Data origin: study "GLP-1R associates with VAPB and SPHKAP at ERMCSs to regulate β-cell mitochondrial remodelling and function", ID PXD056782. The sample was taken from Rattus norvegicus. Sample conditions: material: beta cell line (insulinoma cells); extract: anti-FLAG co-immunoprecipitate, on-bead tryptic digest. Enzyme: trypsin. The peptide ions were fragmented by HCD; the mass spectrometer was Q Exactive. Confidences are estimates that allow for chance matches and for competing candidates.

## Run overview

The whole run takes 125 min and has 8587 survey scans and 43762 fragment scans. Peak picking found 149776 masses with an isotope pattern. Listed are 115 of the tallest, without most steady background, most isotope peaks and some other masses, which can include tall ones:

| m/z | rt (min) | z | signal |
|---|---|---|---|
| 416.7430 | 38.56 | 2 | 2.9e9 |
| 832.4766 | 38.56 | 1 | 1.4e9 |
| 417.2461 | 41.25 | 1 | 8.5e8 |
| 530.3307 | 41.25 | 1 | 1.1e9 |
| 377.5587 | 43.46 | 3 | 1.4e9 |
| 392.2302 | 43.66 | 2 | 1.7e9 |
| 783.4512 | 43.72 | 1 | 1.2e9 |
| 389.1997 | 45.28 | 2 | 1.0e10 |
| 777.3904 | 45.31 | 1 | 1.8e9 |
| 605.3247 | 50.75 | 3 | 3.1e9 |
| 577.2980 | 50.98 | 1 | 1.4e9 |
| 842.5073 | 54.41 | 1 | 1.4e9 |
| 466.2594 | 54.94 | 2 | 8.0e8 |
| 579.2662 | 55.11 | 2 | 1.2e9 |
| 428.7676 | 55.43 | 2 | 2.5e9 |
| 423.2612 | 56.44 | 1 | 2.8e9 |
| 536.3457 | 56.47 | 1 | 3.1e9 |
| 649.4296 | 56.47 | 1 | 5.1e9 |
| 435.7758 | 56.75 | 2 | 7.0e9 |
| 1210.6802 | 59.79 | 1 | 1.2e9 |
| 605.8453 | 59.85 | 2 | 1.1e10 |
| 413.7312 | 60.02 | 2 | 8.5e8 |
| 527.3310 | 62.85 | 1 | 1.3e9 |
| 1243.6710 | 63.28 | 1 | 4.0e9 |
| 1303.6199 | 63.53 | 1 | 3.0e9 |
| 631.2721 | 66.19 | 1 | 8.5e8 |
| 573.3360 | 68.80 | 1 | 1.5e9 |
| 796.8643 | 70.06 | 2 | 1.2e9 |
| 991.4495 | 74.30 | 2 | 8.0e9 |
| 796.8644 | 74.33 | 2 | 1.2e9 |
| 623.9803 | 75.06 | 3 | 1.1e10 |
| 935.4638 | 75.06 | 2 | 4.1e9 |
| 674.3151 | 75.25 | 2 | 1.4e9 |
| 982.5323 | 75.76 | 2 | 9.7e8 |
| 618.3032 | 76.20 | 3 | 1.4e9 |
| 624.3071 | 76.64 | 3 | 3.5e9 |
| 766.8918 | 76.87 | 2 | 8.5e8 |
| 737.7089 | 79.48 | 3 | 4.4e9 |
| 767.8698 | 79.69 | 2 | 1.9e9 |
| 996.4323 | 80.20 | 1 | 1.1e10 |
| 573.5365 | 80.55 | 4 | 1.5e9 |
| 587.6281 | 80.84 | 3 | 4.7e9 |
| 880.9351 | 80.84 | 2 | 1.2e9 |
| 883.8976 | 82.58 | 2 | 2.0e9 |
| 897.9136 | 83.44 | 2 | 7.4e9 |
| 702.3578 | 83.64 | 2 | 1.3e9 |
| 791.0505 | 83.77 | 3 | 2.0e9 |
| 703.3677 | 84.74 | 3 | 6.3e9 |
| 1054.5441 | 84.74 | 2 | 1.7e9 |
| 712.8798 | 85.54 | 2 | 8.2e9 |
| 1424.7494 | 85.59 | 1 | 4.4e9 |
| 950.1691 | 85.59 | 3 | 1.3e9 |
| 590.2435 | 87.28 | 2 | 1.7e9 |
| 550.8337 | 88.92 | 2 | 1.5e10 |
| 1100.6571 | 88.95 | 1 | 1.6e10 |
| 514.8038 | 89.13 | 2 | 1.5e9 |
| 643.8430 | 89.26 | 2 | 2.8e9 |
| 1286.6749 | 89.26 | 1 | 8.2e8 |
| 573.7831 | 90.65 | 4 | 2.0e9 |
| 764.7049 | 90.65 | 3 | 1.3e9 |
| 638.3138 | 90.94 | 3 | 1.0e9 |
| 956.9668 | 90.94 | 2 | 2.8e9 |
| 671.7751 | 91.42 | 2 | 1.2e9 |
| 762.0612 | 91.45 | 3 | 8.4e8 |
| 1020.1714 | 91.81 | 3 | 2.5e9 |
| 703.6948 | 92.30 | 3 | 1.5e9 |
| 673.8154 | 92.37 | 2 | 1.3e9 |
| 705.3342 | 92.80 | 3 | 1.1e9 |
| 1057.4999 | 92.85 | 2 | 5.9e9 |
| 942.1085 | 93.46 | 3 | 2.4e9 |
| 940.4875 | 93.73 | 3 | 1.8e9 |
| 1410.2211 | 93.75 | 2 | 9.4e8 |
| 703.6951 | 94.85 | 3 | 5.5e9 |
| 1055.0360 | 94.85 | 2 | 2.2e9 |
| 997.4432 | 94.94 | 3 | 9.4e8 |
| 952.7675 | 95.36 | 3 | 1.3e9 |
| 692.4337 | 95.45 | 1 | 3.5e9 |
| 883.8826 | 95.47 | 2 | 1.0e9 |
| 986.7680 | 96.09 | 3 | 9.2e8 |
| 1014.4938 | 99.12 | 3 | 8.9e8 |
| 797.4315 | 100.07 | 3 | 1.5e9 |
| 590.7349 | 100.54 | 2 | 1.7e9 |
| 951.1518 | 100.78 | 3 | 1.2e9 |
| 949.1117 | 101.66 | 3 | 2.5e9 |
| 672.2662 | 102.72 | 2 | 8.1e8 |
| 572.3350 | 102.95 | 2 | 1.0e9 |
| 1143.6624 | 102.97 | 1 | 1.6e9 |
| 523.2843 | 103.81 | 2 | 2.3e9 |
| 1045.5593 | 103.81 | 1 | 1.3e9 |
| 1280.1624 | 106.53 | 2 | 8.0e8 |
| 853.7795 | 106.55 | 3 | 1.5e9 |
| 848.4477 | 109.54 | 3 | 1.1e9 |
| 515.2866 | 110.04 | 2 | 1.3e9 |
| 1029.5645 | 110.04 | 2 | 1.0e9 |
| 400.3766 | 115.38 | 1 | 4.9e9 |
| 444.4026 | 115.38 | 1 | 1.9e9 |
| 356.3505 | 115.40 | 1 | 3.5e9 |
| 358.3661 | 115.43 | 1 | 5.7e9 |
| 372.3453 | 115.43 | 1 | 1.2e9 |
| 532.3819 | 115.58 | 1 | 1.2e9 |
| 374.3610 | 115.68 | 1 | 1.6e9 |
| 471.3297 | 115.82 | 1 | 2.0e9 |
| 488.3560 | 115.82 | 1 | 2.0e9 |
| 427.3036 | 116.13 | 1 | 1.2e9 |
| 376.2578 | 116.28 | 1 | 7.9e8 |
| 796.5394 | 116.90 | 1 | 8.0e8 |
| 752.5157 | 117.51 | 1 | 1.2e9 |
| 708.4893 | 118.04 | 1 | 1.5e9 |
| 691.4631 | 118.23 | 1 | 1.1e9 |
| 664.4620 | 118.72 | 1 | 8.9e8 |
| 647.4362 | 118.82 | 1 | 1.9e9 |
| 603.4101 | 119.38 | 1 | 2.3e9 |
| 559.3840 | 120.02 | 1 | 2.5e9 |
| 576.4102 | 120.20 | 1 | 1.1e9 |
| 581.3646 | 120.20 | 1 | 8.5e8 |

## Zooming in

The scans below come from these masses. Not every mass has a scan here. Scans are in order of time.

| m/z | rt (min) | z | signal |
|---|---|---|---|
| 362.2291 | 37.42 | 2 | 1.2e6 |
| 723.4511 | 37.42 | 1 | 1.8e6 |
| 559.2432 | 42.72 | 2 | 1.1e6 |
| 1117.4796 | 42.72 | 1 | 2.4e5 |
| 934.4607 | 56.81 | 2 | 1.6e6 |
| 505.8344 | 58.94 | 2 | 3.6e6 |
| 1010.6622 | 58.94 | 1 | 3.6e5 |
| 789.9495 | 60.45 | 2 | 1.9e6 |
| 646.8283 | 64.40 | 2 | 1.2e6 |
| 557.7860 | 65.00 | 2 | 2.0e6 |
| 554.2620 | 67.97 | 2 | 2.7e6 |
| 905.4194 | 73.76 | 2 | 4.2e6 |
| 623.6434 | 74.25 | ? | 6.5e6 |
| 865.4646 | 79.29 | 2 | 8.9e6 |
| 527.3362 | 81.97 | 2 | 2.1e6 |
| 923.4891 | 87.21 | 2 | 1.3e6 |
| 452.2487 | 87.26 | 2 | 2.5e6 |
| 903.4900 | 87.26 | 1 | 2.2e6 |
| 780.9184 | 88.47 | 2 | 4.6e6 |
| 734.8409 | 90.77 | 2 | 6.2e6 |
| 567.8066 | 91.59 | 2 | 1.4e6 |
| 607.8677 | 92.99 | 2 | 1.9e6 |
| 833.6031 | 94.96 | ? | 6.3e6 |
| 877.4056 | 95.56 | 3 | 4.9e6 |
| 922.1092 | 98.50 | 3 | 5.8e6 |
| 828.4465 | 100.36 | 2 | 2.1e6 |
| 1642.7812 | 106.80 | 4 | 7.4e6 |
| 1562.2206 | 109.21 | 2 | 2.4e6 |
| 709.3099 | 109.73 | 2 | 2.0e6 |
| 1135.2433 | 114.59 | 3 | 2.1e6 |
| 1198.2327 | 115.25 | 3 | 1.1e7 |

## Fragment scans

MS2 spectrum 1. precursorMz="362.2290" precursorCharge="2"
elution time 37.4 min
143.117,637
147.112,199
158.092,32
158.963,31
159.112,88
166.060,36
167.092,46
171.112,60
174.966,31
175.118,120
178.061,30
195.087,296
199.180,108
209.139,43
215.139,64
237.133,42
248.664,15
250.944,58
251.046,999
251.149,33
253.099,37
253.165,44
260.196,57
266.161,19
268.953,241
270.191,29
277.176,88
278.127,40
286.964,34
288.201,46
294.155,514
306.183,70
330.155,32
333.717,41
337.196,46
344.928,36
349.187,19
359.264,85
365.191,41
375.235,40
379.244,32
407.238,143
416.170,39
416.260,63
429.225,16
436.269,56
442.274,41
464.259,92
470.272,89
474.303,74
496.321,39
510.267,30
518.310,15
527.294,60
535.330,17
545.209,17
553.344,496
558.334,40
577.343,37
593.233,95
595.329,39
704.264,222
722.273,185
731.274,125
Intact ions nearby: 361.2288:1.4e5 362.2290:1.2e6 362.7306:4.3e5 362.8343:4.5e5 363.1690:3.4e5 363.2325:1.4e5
Likeliest peptide: GIGHVIK
Certainty: 0.99
Alternatives: none
Assigned peaks: 147.112 y1, 260.196 y2, 359.264 y3, 496.321 y4, 248.664 y4++, 553.344 y5, 277.176 y5++, 333.717 y6++, 171.112 b2, 365.191 b4, 464.259 b5, 577.343 b6, 143.117 a2, 337.196 a4, 294.155 int(GHV), 407.238 int(IGHV)

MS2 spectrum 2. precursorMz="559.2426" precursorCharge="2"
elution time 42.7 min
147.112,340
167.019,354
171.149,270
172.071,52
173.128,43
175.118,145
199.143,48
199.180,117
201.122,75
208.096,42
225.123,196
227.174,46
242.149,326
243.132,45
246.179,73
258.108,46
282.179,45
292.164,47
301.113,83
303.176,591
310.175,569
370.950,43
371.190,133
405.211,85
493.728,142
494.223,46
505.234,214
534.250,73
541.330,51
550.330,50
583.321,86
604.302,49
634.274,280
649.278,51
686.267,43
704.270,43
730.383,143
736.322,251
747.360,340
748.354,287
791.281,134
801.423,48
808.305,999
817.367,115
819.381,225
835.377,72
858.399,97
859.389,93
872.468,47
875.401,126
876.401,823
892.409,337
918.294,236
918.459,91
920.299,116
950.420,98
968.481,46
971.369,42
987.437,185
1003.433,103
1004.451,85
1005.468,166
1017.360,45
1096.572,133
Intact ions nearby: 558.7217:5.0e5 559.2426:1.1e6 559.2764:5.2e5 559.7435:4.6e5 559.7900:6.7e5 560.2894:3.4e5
Likeliest peptide: NGELEQDYK plus a sodium ion in place of a proton (+21.982 Da), site not determined
Certainty: 0.90
Alternatives: none
Assigned peaks: 147.112 y1, 310.175 y2, 817.367 y6, 1003.433 y8, 172.071 b2, 301.113 b3, 808.305 b7, 971.369 b8, 292.164 y2-H2O, 686.267 y5-H2O, 791.281 b7-NH3

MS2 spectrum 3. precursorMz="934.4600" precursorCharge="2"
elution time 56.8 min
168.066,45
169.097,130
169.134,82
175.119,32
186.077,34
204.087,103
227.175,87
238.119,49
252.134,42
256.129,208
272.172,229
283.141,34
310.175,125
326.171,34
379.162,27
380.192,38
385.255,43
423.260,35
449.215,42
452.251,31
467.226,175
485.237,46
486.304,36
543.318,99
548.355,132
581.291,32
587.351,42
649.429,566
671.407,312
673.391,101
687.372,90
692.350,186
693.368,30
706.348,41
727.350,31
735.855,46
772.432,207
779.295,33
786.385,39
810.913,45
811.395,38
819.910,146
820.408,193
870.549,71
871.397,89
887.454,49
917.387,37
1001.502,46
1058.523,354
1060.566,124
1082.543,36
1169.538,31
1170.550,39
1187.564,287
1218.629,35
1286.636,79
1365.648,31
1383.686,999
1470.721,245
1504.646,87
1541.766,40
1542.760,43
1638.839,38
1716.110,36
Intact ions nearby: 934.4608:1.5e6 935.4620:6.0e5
Likeliest peptide: AGTPASPVEGNDGQTTLPR
Certainty: 0.99
Alternatives: none
Assigned peaks: 175.119 y1, 272.172 y2, 385.255 y3, 486.304 y4, 587.351 y5, 772.432 y7, 887.454 y8, 1001.502 y9, 1058.523 y10, 1187.564 y11, 1286.636 y12, 1383.686 y13, 692.350 y13++, 1470.721 y14, 1541.766 y15, 819.910 y16++, 485.237 b6, 1170.550 y11-NH3, 727.350 y14-NH3++, 811.395 y16-NH3++, 380.192 b5-H2O, 467.226 b6-H2O, 169.097 int(PA), 238.119 int(GTP-H2O), 256.129 int(GTP), 326.171 int(PVE), 452.251 int(PASPV), 581.291 int(PASPVE), 820.408 y16++ iso1, 1542.760 y15 iso1

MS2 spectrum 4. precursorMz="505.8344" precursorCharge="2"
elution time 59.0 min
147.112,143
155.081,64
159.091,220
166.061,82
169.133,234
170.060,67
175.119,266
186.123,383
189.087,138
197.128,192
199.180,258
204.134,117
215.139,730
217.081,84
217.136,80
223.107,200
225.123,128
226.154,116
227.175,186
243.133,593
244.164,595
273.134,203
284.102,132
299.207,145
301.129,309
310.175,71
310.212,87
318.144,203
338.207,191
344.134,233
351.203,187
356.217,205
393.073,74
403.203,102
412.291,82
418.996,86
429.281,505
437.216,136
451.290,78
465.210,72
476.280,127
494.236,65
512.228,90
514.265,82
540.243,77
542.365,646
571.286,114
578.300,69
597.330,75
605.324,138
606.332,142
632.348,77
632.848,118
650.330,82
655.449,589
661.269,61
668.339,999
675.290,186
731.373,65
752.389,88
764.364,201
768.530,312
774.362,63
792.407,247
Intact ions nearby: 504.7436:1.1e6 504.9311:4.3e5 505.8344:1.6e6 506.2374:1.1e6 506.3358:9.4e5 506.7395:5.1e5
Likeliest peptide: ELILLGKPK
Certainty: 0.99
Alternatives: none
Assigned peaks: 147.112 y1, 244.164 y2, 429.281 y4, 542.365 y5, 655.449 y6, 768.530 y7, 243.133 b2, 356.217 b3, 226.154 y2-H2O, 225.123 b2-H2O, 338.207 b3-H2O, 451.290 b4-H2O, 215.139 a2, 299.207 int(LGK), 412.291 int(LLGK)

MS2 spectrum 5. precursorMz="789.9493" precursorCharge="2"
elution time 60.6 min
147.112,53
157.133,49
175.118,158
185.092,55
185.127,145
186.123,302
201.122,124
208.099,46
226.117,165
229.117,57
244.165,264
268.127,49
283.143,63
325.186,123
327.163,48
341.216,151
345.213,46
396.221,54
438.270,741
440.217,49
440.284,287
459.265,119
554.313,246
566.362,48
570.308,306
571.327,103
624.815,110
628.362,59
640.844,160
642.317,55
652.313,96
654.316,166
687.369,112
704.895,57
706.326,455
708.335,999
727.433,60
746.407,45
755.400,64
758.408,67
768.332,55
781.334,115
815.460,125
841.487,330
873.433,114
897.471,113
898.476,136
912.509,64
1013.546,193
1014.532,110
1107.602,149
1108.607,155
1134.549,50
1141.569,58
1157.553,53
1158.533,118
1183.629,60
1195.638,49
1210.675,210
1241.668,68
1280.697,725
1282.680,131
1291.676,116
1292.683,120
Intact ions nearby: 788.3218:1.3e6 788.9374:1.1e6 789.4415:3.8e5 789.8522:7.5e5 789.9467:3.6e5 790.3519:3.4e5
Likeliest peptide: ALTPSPLAQQPQTPK selected as M+2
Certainty: 0.50
Alternatives: RKPSLGERHPPFR selected as M+2 (prob. 0.25); something unlisted (prob. 0.25)
Different peptides fit this precursor.
Assigned peaks (first sequence): 147.112 y1, 244.165 y2, 345.213 y3, 897.471 y8, 1107.602 y10, 554.313 y10++, 1291.676 y12, 185.127 b2, 157.133 a2, 898.476 y8 iso1, 1108.607 y10 iso1, 1292.683 y12 iso1

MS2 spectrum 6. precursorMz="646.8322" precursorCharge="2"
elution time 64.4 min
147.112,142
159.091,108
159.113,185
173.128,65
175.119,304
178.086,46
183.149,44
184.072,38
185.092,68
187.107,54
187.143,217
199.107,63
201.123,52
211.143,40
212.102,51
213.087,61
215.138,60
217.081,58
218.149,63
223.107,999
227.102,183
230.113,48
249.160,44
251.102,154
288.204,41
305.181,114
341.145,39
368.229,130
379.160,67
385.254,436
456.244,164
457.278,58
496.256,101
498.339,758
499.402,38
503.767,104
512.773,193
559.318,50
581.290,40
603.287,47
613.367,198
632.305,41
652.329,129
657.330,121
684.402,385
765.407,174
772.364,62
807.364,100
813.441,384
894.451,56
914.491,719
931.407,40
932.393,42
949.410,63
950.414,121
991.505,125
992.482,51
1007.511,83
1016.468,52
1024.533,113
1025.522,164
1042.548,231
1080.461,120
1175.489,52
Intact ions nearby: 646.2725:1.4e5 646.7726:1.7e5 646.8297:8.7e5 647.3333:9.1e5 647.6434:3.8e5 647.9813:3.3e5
Likeliest peptide: SYQTEADLPIR
Certainty: 0.90
Alternatives: none
Assigned peaks: 175.119 y1, 288.204 y2, 385.254 y3, 498.339 y4, 613.367 y5, 684.402 y6, 813.441 y7, 914.491 y8, 1042.548 y9, 251.102 b2, 379.160 b3, 368.229 y3-NH3, 1024.533 y9-H2O, 1025.522 y9-NH3, 512.773 y9-H2O++, 223.107 a2, 183.149 int(LP-CO), 211.143 int(LP), 212.102 int(QT-H2O), 230.113 int(QT)

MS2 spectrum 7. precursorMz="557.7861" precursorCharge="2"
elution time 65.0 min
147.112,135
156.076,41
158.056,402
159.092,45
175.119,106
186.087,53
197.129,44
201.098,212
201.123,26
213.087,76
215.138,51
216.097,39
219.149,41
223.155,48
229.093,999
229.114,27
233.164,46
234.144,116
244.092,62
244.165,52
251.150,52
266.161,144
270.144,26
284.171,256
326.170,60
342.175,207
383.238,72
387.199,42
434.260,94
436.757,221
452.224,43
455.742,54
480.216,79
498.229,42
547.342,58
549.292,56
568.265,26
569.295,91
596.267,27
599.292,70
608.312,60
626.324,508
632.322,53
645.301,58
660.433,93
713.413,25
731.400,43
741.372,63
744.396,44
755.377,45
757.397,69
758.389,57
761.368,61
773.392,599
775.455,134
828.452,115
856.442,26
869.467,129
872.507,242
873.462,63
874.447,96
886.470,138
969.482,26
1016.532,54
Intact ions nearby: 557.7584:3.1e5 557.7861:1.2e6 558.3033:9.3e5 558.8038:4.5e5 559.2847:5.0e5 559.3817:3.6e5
Likeliest peptide: [+43.0058]-GGALFGGEVHK
Certainty: 0.90
Alternatives: none
Assigned peaks: 147.112 y1, 284.171 y2, 383.238 y3, 626.324 y6, 773.392 y7, 387.199 y7++, 886.470 y8, 158.056 b2, 229.093 b3, 342.175 b4, 266.161 y2-H2O, 608.312 y6-H2O, 755.377 y7-H2O, 201.098 a3, 244.092 int(GGE)

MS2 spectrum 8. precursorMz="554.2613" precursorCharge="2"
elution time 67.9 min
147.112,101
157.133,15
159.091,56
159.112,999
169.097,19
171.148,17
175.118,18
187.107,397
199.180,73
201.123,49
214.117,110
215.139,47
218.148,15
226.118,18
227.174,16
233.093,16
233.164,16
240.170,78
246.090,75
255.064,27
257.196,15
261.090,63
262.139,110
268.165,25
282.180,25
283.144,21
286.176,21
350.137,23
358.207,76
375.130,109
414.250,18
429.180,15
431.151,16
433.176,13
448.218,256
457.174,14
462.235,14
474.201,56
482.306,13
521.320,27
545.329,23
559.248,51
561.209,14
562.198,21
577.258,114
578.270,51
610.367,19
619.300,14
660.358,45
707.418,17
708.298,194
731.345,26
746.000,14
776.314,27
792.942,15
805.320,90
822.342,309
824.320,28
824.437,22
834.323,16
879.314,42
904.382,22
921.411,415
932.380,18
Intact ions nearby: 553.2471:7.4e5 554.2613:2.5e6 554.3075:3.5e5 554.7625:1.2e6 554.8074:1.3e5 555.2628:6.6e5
Likeliest peptide: SVVNMEWDK
Certainty: 0.99
Alternatives: none
Assigned peaks: 147.112 y1, 262.139 y2, 448.218 y3, 577.258 y4, 708.298 y5, 822.342 y6, 921.411 y7, 187.107 b2, 286.176 b3, 559.248 y4-H2O, 805.320 y6-NH3, 904.382 y7-NH3, 169.097 b2-H2O, 268.165 b3-H2O, 159.112 a2, 214.117 int(VN), 233.093 int(ME-CO), 246.090 int(NM), 261.090 int(ME), 375.130 int(NME), 431.151 int(EWD), 474.201 int(VNME), 561.209 int(NMEW), 562.198 int(MEWD), 159.091 imm. W

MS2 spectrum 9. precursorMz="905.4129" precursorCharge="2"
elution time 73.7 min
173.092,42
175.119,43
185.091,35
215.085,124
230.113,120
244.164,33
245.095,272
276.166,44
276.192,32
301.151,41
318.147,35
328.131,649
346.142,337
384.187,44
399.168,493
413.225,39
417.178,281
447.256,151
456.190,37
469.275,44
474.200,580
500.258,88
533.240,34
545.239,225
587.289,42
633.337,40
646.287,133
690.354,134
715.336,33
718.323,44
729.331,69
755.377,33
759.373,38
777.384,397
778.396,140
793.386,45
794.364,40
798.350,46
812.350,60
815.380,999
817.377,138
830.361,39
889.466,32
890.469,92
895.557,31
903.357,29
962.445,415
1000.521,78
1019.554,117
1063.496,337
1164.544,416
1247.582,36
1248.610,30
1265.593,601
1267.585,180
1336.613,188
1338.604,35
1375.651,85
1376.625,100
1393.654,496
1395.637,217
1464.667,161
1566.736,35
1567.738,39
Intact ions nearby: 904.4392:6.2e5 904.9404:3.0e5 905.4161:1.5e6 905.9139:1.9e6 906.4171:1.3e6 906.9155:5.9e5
Likeliest peptide: [+42.0106]-AMTAGATTTFPMSSHTR
Certainty: 0.99
Alternatives: none
Assigned peaks: 175.119 y1, 276.166 y2, 413.225 y3, 500.258 y4, 587.289 y5, 718.323 y6, 815.380 y7, 962.445 y8, 1063.496 y9, 1164.544 y10, 1265.593 y11, 1336.613 y12, 1393.654 y13, 1464.667 y14, 245.095 b2, 346.142 b3, 417.178 b4, 474.200 b5, 545.239 b6, 646.287 b7, 798.350 y7-NH3, 1247.582 y11-H2O, 1375.651 y13-H2O, 1376.625 y13-NH3, 328.131 b3-H2O, 399.168 b4-H2O, 456.190 b5-H2O, 729.331 b8-H2O, 830.361 b9-H2O, 318.147 a3, 173.092 int(TA), 230.113 int(TAG), 301.151 int(TAGA)

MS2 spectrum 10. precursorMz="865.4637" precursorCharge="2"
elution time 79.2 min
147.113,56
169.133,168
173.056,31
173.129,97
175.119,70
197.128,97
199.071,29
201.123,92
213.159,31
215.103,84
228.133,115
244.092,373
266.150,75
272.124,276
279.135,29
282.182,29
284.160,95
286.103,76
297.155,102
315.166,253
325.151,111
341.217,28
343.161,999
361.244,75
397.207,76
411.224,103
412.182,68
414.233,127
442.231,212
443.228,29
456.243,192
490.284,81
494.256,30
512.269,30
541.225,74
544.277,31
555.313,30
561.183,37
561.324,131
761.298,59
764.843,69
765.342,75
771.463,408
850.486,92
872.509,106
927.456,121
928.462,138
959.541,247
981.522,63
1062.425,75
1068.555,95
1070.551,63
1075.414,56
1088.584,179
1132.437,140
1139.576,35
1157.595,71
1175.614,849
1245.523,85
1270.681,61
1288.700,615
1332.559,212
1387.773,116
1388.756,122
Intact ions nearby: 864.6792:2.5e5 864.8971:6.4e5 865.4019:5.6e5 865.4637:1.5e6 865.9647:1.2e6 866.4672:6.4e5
Likeliest peptide: VDGAVISESTPIAETIK
Certainty: 0.99
Alternatives: none
Assigned peaks: 147.113 y1, 361.244 y3, 490.284 y4, 561.324 y5, 771.463 y7, 872.509 y8, 959.541 y9, 1088.584 y10, 1175.614 y11, 1288.700 y12, 1387.773 y13, 215.103 b2, 272.124 b3, 343.161 b4, 442.231 b5, 555.313 b6, 1157.595 y11-H2O, 1270.681 y12-H2O, 325.151 b4-H2O, 315.166 a4, 414.233 a5, 173.056 int(DG), 173.129 int(IS-CO), 201.123 int(IS), 213.159 int(VI), 228.133 int(GAV), 244.092 int(DGA), 282.182 int(PIA), 341.217 int(GAVI), 411.224 int(PIAE), 512.269 int(PIAET)

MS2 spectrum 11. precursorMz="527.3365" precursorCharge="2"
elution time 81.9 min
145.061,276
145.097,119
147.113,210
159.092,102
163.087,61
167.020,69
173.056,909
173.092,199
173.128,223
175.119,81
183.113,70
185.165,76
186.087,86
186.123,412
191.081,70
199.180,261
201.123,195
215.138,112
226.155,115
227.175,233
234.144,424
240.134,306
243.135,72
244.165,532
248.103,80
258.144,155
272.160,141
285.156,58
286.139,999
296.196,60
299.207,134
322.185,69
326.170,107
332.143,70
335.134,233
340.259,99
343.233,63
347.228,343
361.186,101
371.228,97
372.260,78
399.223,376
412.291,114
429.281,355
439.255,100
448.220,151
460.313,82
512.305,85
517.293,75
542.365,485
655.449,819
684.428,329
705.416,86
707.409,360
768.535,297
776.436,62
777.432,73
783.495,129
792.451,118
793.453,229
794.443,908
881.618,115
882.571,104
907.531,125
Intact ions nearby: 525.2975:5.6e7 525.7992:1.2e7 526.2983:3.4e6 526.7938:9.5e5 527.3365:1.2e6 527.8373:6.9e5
Compared with scan 4, the neutral mass is about 43.00 Da heavier. Recurring here: that scan's y1, y2, y4, y5, y6 and y7. Moved by the same mass: that scan's b2 to 286.139, b3 to 399.223.
Likeliest peptide: [+43.0058]-ELILLGKPK
Certainty: 0.90
Alternatives: none
Assigned peaks: 147.113 y1, 244.165 y2, 372.260 y3, 429.281 y4, 542.365 y5, 655.449 y6, 768.535 y7, 881.618 y8, 173.056 b1, 286.139 b2, 399.223 b3, 512.305 b4, 226.155 y2-H2O, 145.061 a1, 258.144 a2, 371.228 a3, 186.123 int(GK), 199.180 int(LI-CO), 227.175 int(LI), 299.207 int(LGK), 340.259 int(LIL), 412.291 int(LLGK)

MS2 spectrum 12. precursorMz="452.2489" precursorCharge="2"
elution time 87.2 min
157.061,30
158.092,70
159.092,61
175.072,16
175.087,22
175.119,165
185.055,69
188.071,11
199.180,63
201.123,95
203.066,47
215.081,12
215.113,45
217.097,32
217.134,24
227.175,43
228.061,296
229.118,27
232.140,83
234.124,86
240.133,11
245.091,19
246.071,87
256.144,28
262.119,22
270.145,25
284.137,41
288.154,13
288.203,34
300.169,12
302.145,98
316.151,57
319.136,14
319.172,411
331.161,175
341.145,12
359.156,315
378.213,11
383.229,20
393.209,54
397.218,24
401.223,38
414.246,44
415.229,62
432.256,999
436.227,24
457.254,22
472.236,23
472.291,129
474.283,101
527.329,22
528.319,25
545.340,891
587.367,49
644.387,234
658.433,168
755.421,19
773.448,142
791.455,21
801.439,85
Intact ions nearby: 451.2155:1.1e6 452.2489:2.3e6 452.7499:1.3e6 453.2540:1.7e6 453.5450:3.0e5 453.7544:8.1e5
Likeliest peptide: [+43.0058]-SDLLLSGR
Certainty: 0.90
Alternatives: none
Assigned peaks: 175.119 y1, 232.140 y2, 319.172 y3, 432.256 y4, 545.340 y5, 773.448 y7, 246.071 b2, 359.156 b3, 472.236 b4, 158.092 y1-NH3, 215.113 y2-NH3, 302.145 y3-NH3, 414.246 y4-H2O, 415.229 y4-NH3, 527.329 y5-H2O, 528.319 y5-NH3, 228.061 b2-H2O, 341.145 b3-H2O, 331.161 a3, 199.180 int(LL-CO), 201.123 int(LS), 227.175 int(LL), 229.118 int(DL)

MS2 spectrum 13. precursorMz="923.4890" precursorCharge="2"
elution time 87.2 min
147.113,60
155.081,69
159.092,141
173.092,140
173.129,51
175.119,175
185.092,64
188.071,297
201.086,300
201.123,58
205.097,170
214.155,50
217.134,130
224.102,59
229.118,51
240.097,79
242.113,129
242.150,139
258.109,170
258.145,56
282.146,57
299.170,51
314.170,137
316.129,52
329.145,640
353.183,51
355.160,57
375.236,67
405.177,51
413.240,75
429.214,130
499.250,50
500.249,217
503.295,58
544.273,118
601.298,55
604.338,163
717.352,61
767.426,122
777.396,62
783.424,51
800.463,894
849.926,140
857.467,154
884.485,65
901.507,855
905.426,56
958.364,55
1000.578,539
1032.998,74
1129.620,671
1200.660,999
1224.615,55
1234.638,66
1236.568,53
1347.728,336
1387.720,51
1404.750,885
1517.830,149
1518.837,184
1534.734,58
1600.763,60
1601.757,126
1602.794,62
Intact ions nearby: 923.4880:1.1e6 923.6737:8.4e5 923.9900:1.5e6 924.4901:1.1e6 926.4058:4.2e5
Likeliest peptide: AEQLGFAEVTPVTGASLR
Certainty: 0.99
Alternatives: none
Assigned peaks: 175.119 y1, 375.236 y3, 503.295 y5, 604.338 y6, 800.463 y8, 901.507 y9, 1000.578 y10, 1129.620 y11, 1200.660 y12, 1347.728 y13, 1404.750 y14, 1517.830 y15, 201.086 b2, 329.145 b3, 499.250 b5, 717.352 b7, 884.485 y9-NH3, 1387.720 y14-NH3, 1224.615 b12-H2O, 173.092 a2, 173.129 int(VT-CO), 201.123 int(VT), 205.097 int(GF), 214.155 int(QL-CO), 229.118 int(EV), 240.097 int(EQ-H2O), 242.150 int(QL), 258.109 int(EQ), 258.145 int(VTG), 299.170 int(QLG), 405.177 int(GFAE), 1518.837 y15 iso1

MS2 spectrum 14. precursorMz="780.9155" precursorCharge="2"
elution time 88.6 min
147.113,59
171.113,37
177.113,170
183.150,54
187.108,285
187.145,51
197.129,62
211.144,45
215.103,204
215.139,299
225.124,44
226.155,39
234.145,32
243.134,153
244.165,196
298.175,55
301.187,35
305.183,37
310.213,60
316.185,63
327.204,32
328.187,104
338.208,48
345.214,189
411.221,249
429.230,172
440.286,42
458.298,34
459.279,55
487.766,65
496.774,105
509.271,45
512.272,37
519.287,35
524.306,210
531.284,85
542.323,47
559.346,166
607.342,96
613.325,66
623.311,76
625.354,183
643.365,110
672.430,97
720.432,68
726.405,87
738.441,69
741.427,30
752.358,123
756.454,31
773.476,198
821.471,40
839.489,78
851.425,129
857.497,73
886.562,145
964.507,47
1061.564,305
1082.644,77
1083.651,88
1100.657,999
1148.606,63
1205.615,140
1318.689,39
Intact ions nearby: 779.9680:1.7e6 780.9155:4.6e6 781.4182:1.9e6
Likeliest peptide: ELLGSPLVENGFASK
Certainty: 0.99
Alternatives: none
Assigned peaks: 147.113 y1, 234.145 y2, 305.183 y3, 509.271 y5, 623.311 y6, 752.358 y7, 851.425 y8, 964.507 y9, 1061.564 y10, 531.284 y10++, 1205.615 y12, 1318.689 y13, 243.134 b2, 225.124 b2-H2O, 338.208 b3-H2O, 215.139 a2, 298.175 int(SPL), 310.213 int(PLV)

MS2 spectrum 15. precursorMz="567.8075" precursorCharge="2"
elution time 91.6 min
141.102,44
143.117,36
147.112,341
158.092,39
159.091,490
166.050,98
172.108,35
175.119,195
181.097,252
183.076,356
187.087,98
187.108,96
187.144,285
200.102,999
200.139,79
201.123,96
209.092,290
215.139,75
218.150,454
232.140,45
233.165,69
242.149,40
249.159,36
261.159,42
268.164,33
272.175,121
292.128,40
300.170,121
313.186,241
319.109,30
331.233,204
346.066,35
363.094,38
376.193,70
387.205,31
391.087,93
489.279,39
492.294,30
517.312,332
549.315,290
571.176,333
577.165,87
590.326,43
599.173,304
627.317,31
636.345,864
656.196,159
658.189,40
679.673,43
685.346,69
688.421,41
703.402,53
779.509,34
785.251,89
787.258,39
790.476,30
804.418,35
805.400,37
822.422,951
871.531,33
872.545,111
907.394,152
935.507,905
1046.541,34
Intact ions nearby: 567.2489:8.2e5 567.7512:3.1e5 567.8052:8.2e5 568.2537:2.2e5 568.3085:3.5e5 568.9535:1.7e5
Likeliest peptide: AQLWSGFLGR
Certainty: 0.99
Alternatives: none
Assigned peaks: 175.119 y1, 232.140 y2, 492.294 y4, 549.315 y5, 636.345 y6, 822.422 y7, 935.507 y8, 200.102 b2, 313.186 b3, 158.092 y1-NH3, 804.418 y7-H2O, 805.400 y7-NH3, 1046.541 y9-NH3, 183.076 b2-NH3, 172.108 a2, 233.165 int(FL-CO), 242.149 int(QL), 261.159 int(FL), 272.175 int(LW-CO), 292.128 int(SGF), 300.170 int(LW), 387.205 int(LWS), 159.091 imm. W

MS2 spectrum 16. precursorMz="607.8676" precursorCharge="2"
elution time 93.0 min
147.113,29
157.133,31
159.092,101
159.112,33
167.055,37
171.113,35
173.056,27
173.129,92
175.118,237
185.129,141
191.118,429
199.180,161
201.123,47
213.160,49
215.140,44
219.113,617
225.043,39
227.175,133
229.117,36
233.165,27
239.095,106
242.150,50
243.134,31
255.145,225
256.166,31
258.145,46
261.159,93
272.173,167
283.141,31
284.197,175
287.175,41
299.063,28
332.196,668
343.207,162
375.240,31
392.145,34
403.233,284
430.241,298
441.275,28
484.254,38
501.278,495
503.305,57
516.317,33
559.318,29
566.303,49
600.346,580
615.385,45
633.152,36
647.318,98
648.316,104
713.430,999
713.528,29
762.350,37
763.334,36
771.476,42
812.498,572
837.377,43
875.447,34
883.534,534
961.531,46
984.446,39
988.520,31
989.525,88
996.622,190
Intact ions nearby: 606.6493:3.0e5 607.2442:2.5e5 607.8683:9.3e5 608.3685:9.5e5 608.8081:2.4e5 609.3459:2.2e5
Likeliest peptide: AFLAVLVASAPR
Certainty: 0.99
Alternatives: none
Assigned peaks: 175.118 y1, 272.173 y2, 343.207 y3, 430.241 y4, 501.278 y5, 600.346 y6, 713.430 y7, 812.498 y8, 883.534 y9, 996.622 y10, 219.113 b2, 332.196 b3, 403.233 b4, 615.385 b6, 255.145 y2-NH3, 484.254 y5-NH3, 191.118 a2, 375.240 a4, 157.133 int(LA-CO), 171.113 int(AV), 185.129 int(LA), 213.160 int(VL), 233.165 int(FL-CO), 258.145 int(VAS), 261.159 int(FL), 284.197 int(LAV)

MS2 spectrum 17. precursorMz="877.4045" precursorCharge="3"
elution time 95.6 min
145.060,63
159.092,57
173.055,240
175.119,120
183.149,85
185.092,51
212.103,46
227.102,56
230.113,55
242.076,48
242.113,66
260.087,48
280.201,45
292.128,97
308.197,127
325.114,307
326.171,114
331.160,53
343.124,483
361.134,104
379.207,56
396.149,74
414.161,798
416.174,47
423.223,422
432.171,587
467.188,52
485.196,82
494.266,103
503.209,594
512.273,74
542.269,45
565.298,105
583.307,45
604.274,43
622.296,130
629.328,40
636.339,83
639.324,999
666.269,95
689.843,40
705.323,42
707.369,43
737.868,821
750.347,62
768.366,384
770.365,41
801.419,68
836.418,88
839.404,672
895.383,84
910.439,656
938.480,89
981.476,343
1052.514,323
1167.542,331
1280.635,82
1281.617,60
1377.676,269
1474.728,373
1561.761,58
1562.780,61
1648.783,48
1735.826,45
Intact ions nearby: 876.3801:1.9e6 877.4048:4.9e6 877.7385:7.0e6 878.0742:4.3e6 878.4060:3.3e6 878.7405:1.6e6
Likeliest peptide: [+43.0058]-ESTAAYQTSSSPPIDAAAAEPYGFR
Certainty: 0.90
Alternatives: none
Assigned peaks: 175.119 y1, 379.207 y3, 542.269 y4, 639.324 y5, 768.366 y6, 839.404 y7, 910.439 y8, 981.476 y9, 1052.514 y10, 1167.542 y11, 1280.635 y12, 1377.676 y13, 1474.728 y14, 737.868 y14++, 1561.761 y15, 1648.783 y16, 1735.826 y17, 173.055 b1, 260.087 b2, 361.134 b3, 432.171 b4, 503.209 b5, 666.269 b6, 895.383 b8, 622.296 y5-NH3, 242.076 b2-H2O, 343.124 b3-H2O, 414.161 b4-H2O, 485.196 b5-H2O, 145.060 a1, 185.092 int(SP), 212.103 int(QT-H2O), 227.102 int(EP), 230.113 int(QT), 292.128 int(YQ), 308.197 int(PPI), 326.171 int(PID), 331.160 int(STAA), 423.223 int(PPID), 565.298 int(PPIDAA)

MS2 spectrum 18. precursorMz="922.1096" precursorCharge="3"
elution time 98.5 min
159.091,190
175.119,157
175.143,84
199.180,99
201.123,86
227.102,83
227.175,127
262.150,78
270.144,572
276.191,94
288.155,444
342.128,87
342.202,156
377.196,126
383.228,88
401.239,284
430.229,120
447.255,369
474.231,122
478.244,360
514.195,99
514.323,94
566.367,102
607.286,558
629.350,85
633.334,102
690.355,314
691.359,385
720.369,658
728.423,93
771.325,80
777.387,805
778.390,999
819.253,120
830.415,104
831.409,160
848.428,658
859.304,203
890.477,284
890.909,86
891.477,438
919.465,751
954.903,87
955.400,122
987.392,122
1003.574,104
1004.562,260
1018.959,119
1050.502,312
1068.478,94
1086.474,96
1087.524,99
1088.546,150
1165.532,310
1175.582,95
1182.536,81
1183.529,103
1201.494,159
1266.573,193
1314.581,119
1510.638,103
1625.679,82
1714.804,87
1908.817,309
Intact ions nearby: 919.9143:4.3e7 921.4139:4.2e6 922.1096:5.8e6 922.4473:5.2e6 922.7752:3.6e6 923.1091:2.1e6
Likeliest peptide: SSILLDVKPWDDETDMAQLETCVR
Certainty: 0.99
Alternatives: none
Assigned peaks: 175.119 y1, 377.196 y3, 478.244 y4, 607.286 y5, 720.369 y6, 848.428 y7, 919.465 y8, 1050.502 y9, 1165.532 y10, 1266.573 y11, 1510.638 y13, 1625.679 y14, 1908.817 y16, 954.903 y16++, 1018.959 y17++, 1182.536 y20++, 288.155 b3, 401.239 b4, 514.323 b5, 629.350 b6, 728.423 b7, 1714.804 b15, 830.415 y7-H2O, 831.409 y7-NH3, 270.144 b3-H2O, 383.228 b4-H2O, 199.180 int(IL-CO), 201.123 int(SI), 227.175 int(IL), 342.202 int(LLD), 514.195 int(PWDD), 159.091 imm. W, 955.400 y16++ iso1

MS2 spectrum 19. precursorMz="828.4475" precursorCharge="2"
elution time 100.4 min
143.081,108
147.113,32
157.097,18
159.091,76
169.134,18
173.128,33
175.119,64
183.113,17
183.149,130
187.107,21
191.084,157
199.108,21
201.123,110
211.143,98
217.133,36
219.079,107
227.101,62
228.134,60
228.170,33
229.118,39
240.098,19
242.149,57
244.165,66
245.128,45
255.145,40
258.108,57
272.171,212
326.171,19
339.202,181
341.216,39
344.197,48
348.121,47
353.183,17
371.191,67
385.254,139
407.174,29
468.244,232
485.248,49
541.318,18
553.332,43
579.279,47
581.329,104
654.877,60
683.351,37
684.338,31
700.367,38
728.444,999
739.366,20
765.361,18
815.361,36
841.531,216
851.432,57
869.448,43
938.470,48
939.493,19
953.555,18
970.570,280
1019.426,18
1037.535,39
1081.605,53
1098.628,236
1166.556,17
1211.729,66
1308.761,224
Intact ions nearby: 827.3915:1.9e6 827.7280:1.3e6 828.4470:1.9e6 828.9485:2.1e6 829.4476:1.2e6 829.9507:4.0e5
Likeliest peptide: SMEPLQEIPFVIPR
Certainty: 0.99
Alternatives: none
Assigned peaks: 175.119 y1, 272.171 y2, 385.254 y3, 728.444 y6, 841.531 y7, 970.570 y8, 1098.628 y9, 1211.729 y10, 1308.761 y11, 654.877 y11++, 219.079 b2, 348.121 b3, 815.361 b7, 255.145 y2-NH3, 953.555 y8-NH3, 1081.605 y9-NH3, 191.084 a2, 183.149 int(PL-CO), 199.108 int(EP-CO), 211.143 int(PL), 217.133 int(PF-CO), 227.101 int(EP), 240.098 int(QE-H2O), 242.149 int(LQ), 245.128 int(PF), 258.108 int(QE), 339.202 int(PLQ), 344.197 int(PFV), 353.183 int(LQE-H2O), 371.191 int(LQE), 468.244 int(EPLQ), 581.329 int(PLQEI)

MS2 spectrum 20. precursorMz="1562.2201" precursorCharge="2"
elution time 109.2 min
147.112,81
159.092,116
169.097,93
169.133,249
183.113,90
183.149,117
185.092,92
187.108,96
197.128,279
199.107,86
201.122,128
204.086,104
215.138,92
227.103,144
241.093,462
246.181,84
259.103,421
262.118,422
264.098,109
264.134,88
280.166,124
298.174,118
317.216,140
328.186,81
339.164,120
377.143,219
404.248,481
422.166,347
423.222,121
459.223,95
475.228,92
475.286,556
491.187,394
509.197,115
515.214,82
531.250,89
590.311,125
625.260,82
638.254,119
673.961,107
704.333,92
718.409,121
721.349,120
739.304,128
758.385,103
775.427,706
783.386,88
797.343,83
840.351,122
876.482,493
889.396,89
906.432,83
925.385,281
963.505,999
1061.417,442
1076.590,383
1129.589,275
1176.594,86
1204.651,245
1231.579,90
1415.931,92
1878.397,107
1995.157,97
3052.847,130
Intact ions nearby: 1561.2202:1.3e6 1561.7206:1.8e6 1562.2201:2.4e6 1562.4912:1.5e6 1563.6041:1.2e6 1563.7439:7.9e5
Likeliest peptide: FNVGEDCPVFDGLFEFCQLSTGGSVASAVK
Certainty: 0.90
Alternatives: none
Assigned peaks: 147.112 y1, 246.181 y2, 317.216 y3, 404.248 y4, 475.286 y5, 718.409 y8, 775.427 y9, 876.482 y10, 963.505 y11, 1076.590 y12, 1204.651 y13, 1231.579 y24++, 262.118 b2, 783.386 y16-H2O++, 459.223 int(PVFD)

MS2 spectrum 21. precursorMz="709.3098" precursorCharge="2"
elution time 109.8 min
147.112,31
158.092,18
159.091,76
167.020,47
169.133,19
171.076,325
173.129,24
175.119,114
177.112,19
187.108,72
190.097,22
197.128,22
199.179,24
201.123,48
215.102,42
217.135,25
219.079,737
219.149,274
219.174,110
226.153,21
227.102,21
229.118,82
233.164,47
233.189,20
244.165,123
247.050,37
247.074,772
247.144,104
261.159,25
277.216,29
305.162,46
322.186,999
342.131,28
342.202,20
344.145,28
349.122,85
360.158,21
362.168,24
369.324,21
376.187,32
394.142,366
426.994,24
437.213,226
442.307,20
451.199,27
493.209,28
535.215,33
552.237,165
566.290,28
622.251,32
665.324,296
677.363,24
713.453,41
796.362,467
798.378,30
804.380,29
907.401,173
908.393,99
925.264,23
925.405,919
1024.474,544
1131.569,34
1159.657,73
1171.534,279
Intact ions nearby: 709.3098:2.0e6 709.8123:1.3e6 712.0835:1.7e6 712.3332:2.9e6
Likeliest peptide: DMFVEMLDDFR
Certainty: 0.99
Alternatives: none
Assigned peaks: 175.119 y1, 322.186 y2, 437.213 y3, 552.237 y4, 665.324 y5, 796.362 y6, 925.405 y7, 1024.474 y8, 1171.534 y9, 247.074 b2, 394.142 b3, 493.209 b4, 622.251 b5, 158.092 y1-NH3, 305.162 y2-NH3, 535.215 y4-NH3, 907.401 y7-H2O, 219.079 a2, 201.123 int(VE-CO), 219.149 int(FV-CO), 229.118 int(VE), 247.144 int(FV), 344.145 int(LDD), 360.158 int(VEM), 376.187 int(FVE)

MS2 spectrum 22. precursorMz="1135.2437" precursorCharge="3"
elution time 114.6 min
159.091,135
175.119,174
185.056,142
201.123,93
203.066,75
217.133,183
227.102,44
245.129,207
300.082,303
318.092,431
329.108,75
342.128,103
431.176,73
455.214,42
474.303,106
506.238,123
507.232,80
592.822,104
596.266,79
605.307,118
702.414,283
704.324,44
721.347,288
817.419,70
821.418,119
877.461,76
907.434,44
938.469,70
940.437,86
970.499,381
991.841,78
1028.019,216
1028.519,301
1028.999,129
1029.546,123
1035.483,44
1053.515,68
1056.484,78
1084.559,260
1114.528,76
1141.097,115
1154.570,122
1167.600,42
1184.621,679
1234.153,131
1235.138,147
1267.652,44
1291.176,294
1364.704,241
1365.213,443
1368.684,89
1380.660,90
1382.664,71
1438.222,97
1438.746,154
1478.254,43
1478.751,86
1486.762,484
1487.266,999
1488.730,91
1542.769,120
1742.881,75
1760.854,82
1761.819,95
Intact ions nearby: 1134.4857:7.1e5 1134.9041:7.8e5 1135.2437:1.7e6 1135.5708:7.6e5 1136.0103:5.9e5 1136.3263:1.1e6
Likeliest peptide: DSDLPFFNVSLLDWINVQDRPNDVESLVR selected as M+1
Certainty: 0.99
Alternatives: none
Assigned peaks: 175.119 y1, 474.303 y4, 702.414 y6, 592.822 y10++, 877.461 y15++, 970.499 y16++, 1028.019 y17++, 1084.559 y18++, 1141.097 y19++, 1234.153 y21++, 1291.176 y22++, 1364.704 y23++, 1438.222 y24++, 1486.762 y25++, 203.066 b2, 318.092 b3, 431.176 b4, 1035.483 b9, 1167.600 y10-NH3, 1478.254 y25-NH3++, 185.056 b2-H2O, 300.082 b3-H2O, 201.123 int(SL), 217.133 int(PF-CO), 245.129 int(PF), 506.238 int(PFFN), 605.307 int(PFFNV), 159.091 imm. W, 1028.519 y17++ iso1, 1365.213 y23++ iso1, 1478.751 y25-NH3++ iso1, 1487.266 y25++ iso1

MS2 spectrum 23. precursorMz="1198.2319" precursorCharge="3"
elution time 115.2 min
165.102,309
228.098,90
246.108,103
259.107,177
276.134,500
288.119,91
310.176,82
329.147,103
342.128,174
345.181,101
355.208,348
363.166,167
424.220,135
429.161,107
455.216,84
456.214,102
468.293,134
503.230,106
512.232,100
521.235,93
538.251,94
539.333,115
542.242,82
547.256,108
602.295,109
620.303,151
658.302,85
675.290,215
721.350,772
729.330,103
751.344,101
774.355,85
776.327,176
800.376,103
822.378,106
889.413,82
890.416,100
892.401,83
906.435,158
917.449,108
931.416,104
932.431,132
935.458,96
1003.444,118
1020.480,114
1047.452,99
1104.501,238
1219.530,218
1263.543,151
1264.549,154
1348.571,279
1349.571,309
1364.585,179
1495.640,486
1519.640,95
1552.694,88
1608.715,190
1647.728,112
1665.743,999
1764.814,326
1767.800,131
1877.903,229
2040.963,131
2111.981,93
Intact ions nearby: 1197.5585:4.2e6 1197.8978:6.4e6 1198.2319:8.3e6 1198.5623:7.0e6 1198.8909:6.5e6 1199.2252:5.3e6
Likeliest peptide: SKATLTVDKPSSTAYM[+15.9949]Q[+0.9840]LSSLTSEDSAVYYCAR selected as M+2
Certainty: 0.60
Alternatives: SKATLTVDKPSSTAYM[+15.9949]QLSSLTSEDSAVYYCAR selected as M+3 (prob. 0.30)
A deamidated peptide is hard to tell from a heavier isotope of the unmodified one.
Assigned peaks (first sequence): 512.232 y4, 675.290 y5, 774.355 y6, 932.431 y8, 1047.452 y9, 1263.543 y11, 1364.585 y12, 1764.814 y16, 1264.549 y11 iso1

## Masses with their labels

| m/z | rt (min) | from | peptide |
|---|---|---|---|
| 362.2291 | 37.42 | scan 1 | GIGHVIK |
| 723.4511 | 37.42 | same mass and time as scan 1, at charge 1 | GIGHVIK |
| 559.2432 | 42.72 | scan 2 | NGELEQDYK and a sodium ion in place of a proton (+21.982 Da), position not fixed by the fragments |
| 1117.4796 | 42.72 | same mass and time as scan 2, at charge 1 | NGELEQDYK + a sodium ion in place of a proton (+21.982 Da) (site open) |
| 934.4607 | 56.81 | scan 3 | AGTPASPVEGNDGQTTLPR |
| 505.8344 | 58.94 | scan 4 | ELILLGKPK |
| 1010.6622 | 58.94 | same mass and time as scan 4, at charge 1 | ELILLGKPK |
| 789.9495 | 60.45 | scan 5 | ALTPSPLAQQPQTPK selected as M+2 (uncertain) |
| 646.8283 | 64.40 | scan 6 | SYQTEADLPIR |
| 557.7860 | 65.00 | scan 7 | [+43.0058]-GGALFGGEVHK |
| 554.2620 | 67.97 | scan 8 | SVVNMEWDK |
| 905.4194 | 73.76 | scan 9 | [+42.0106]-AMTAGATTTFPMSSHTR |
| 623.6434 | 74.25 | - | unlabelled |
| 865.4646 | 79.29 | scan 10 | VDGAVISESTPIAETIK |
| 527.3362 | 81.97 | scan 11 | [+43.0058]-ELILLGKPK |
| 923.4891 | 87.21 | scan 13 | AEQLGFAEVTPVTGASLR |
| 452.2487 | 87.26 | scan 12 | [+43.0058]-SDLLLSGR |
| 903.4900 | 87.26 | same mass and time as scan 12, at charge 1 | [+43.0058]-SDLLLSGR |
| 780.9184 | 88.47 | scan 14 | ELLGSPLVENGFASK |
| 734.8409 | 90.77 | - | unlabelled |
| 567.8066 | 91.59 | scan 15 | AQLWSGFLGR |
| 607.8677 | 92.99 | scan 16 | AFLAVLVASAPR |
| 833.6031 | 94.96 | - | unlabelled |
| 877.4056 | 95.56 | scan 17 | [+43.0058]-ESTAAYQTSSSPPIDAAAAEPYGFR |
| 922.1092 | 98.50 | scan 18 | SSILLDVKPWDDETDMAQLETCVR |
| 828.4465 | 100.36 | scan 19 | SMEPLQEIPFVIPR |
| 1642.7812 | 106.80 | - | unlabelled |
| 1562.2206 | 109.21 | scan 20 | FNVGEDCPVFDGLFEFCQLSTGGSVASAVK |
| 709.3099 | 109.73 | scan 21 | DMFVEMLDDFR |
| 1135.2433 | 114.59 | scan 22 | DSDLPFFNVSLLDWINVQDRPNDVESLVR selected as M+1 |
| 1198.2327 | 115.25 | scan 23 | SKATLTVDKPSSTAYM[+15.9949]Q[+0.9840]LSSLTSEDSAVYYCAR selected as M+2 (uncertain) |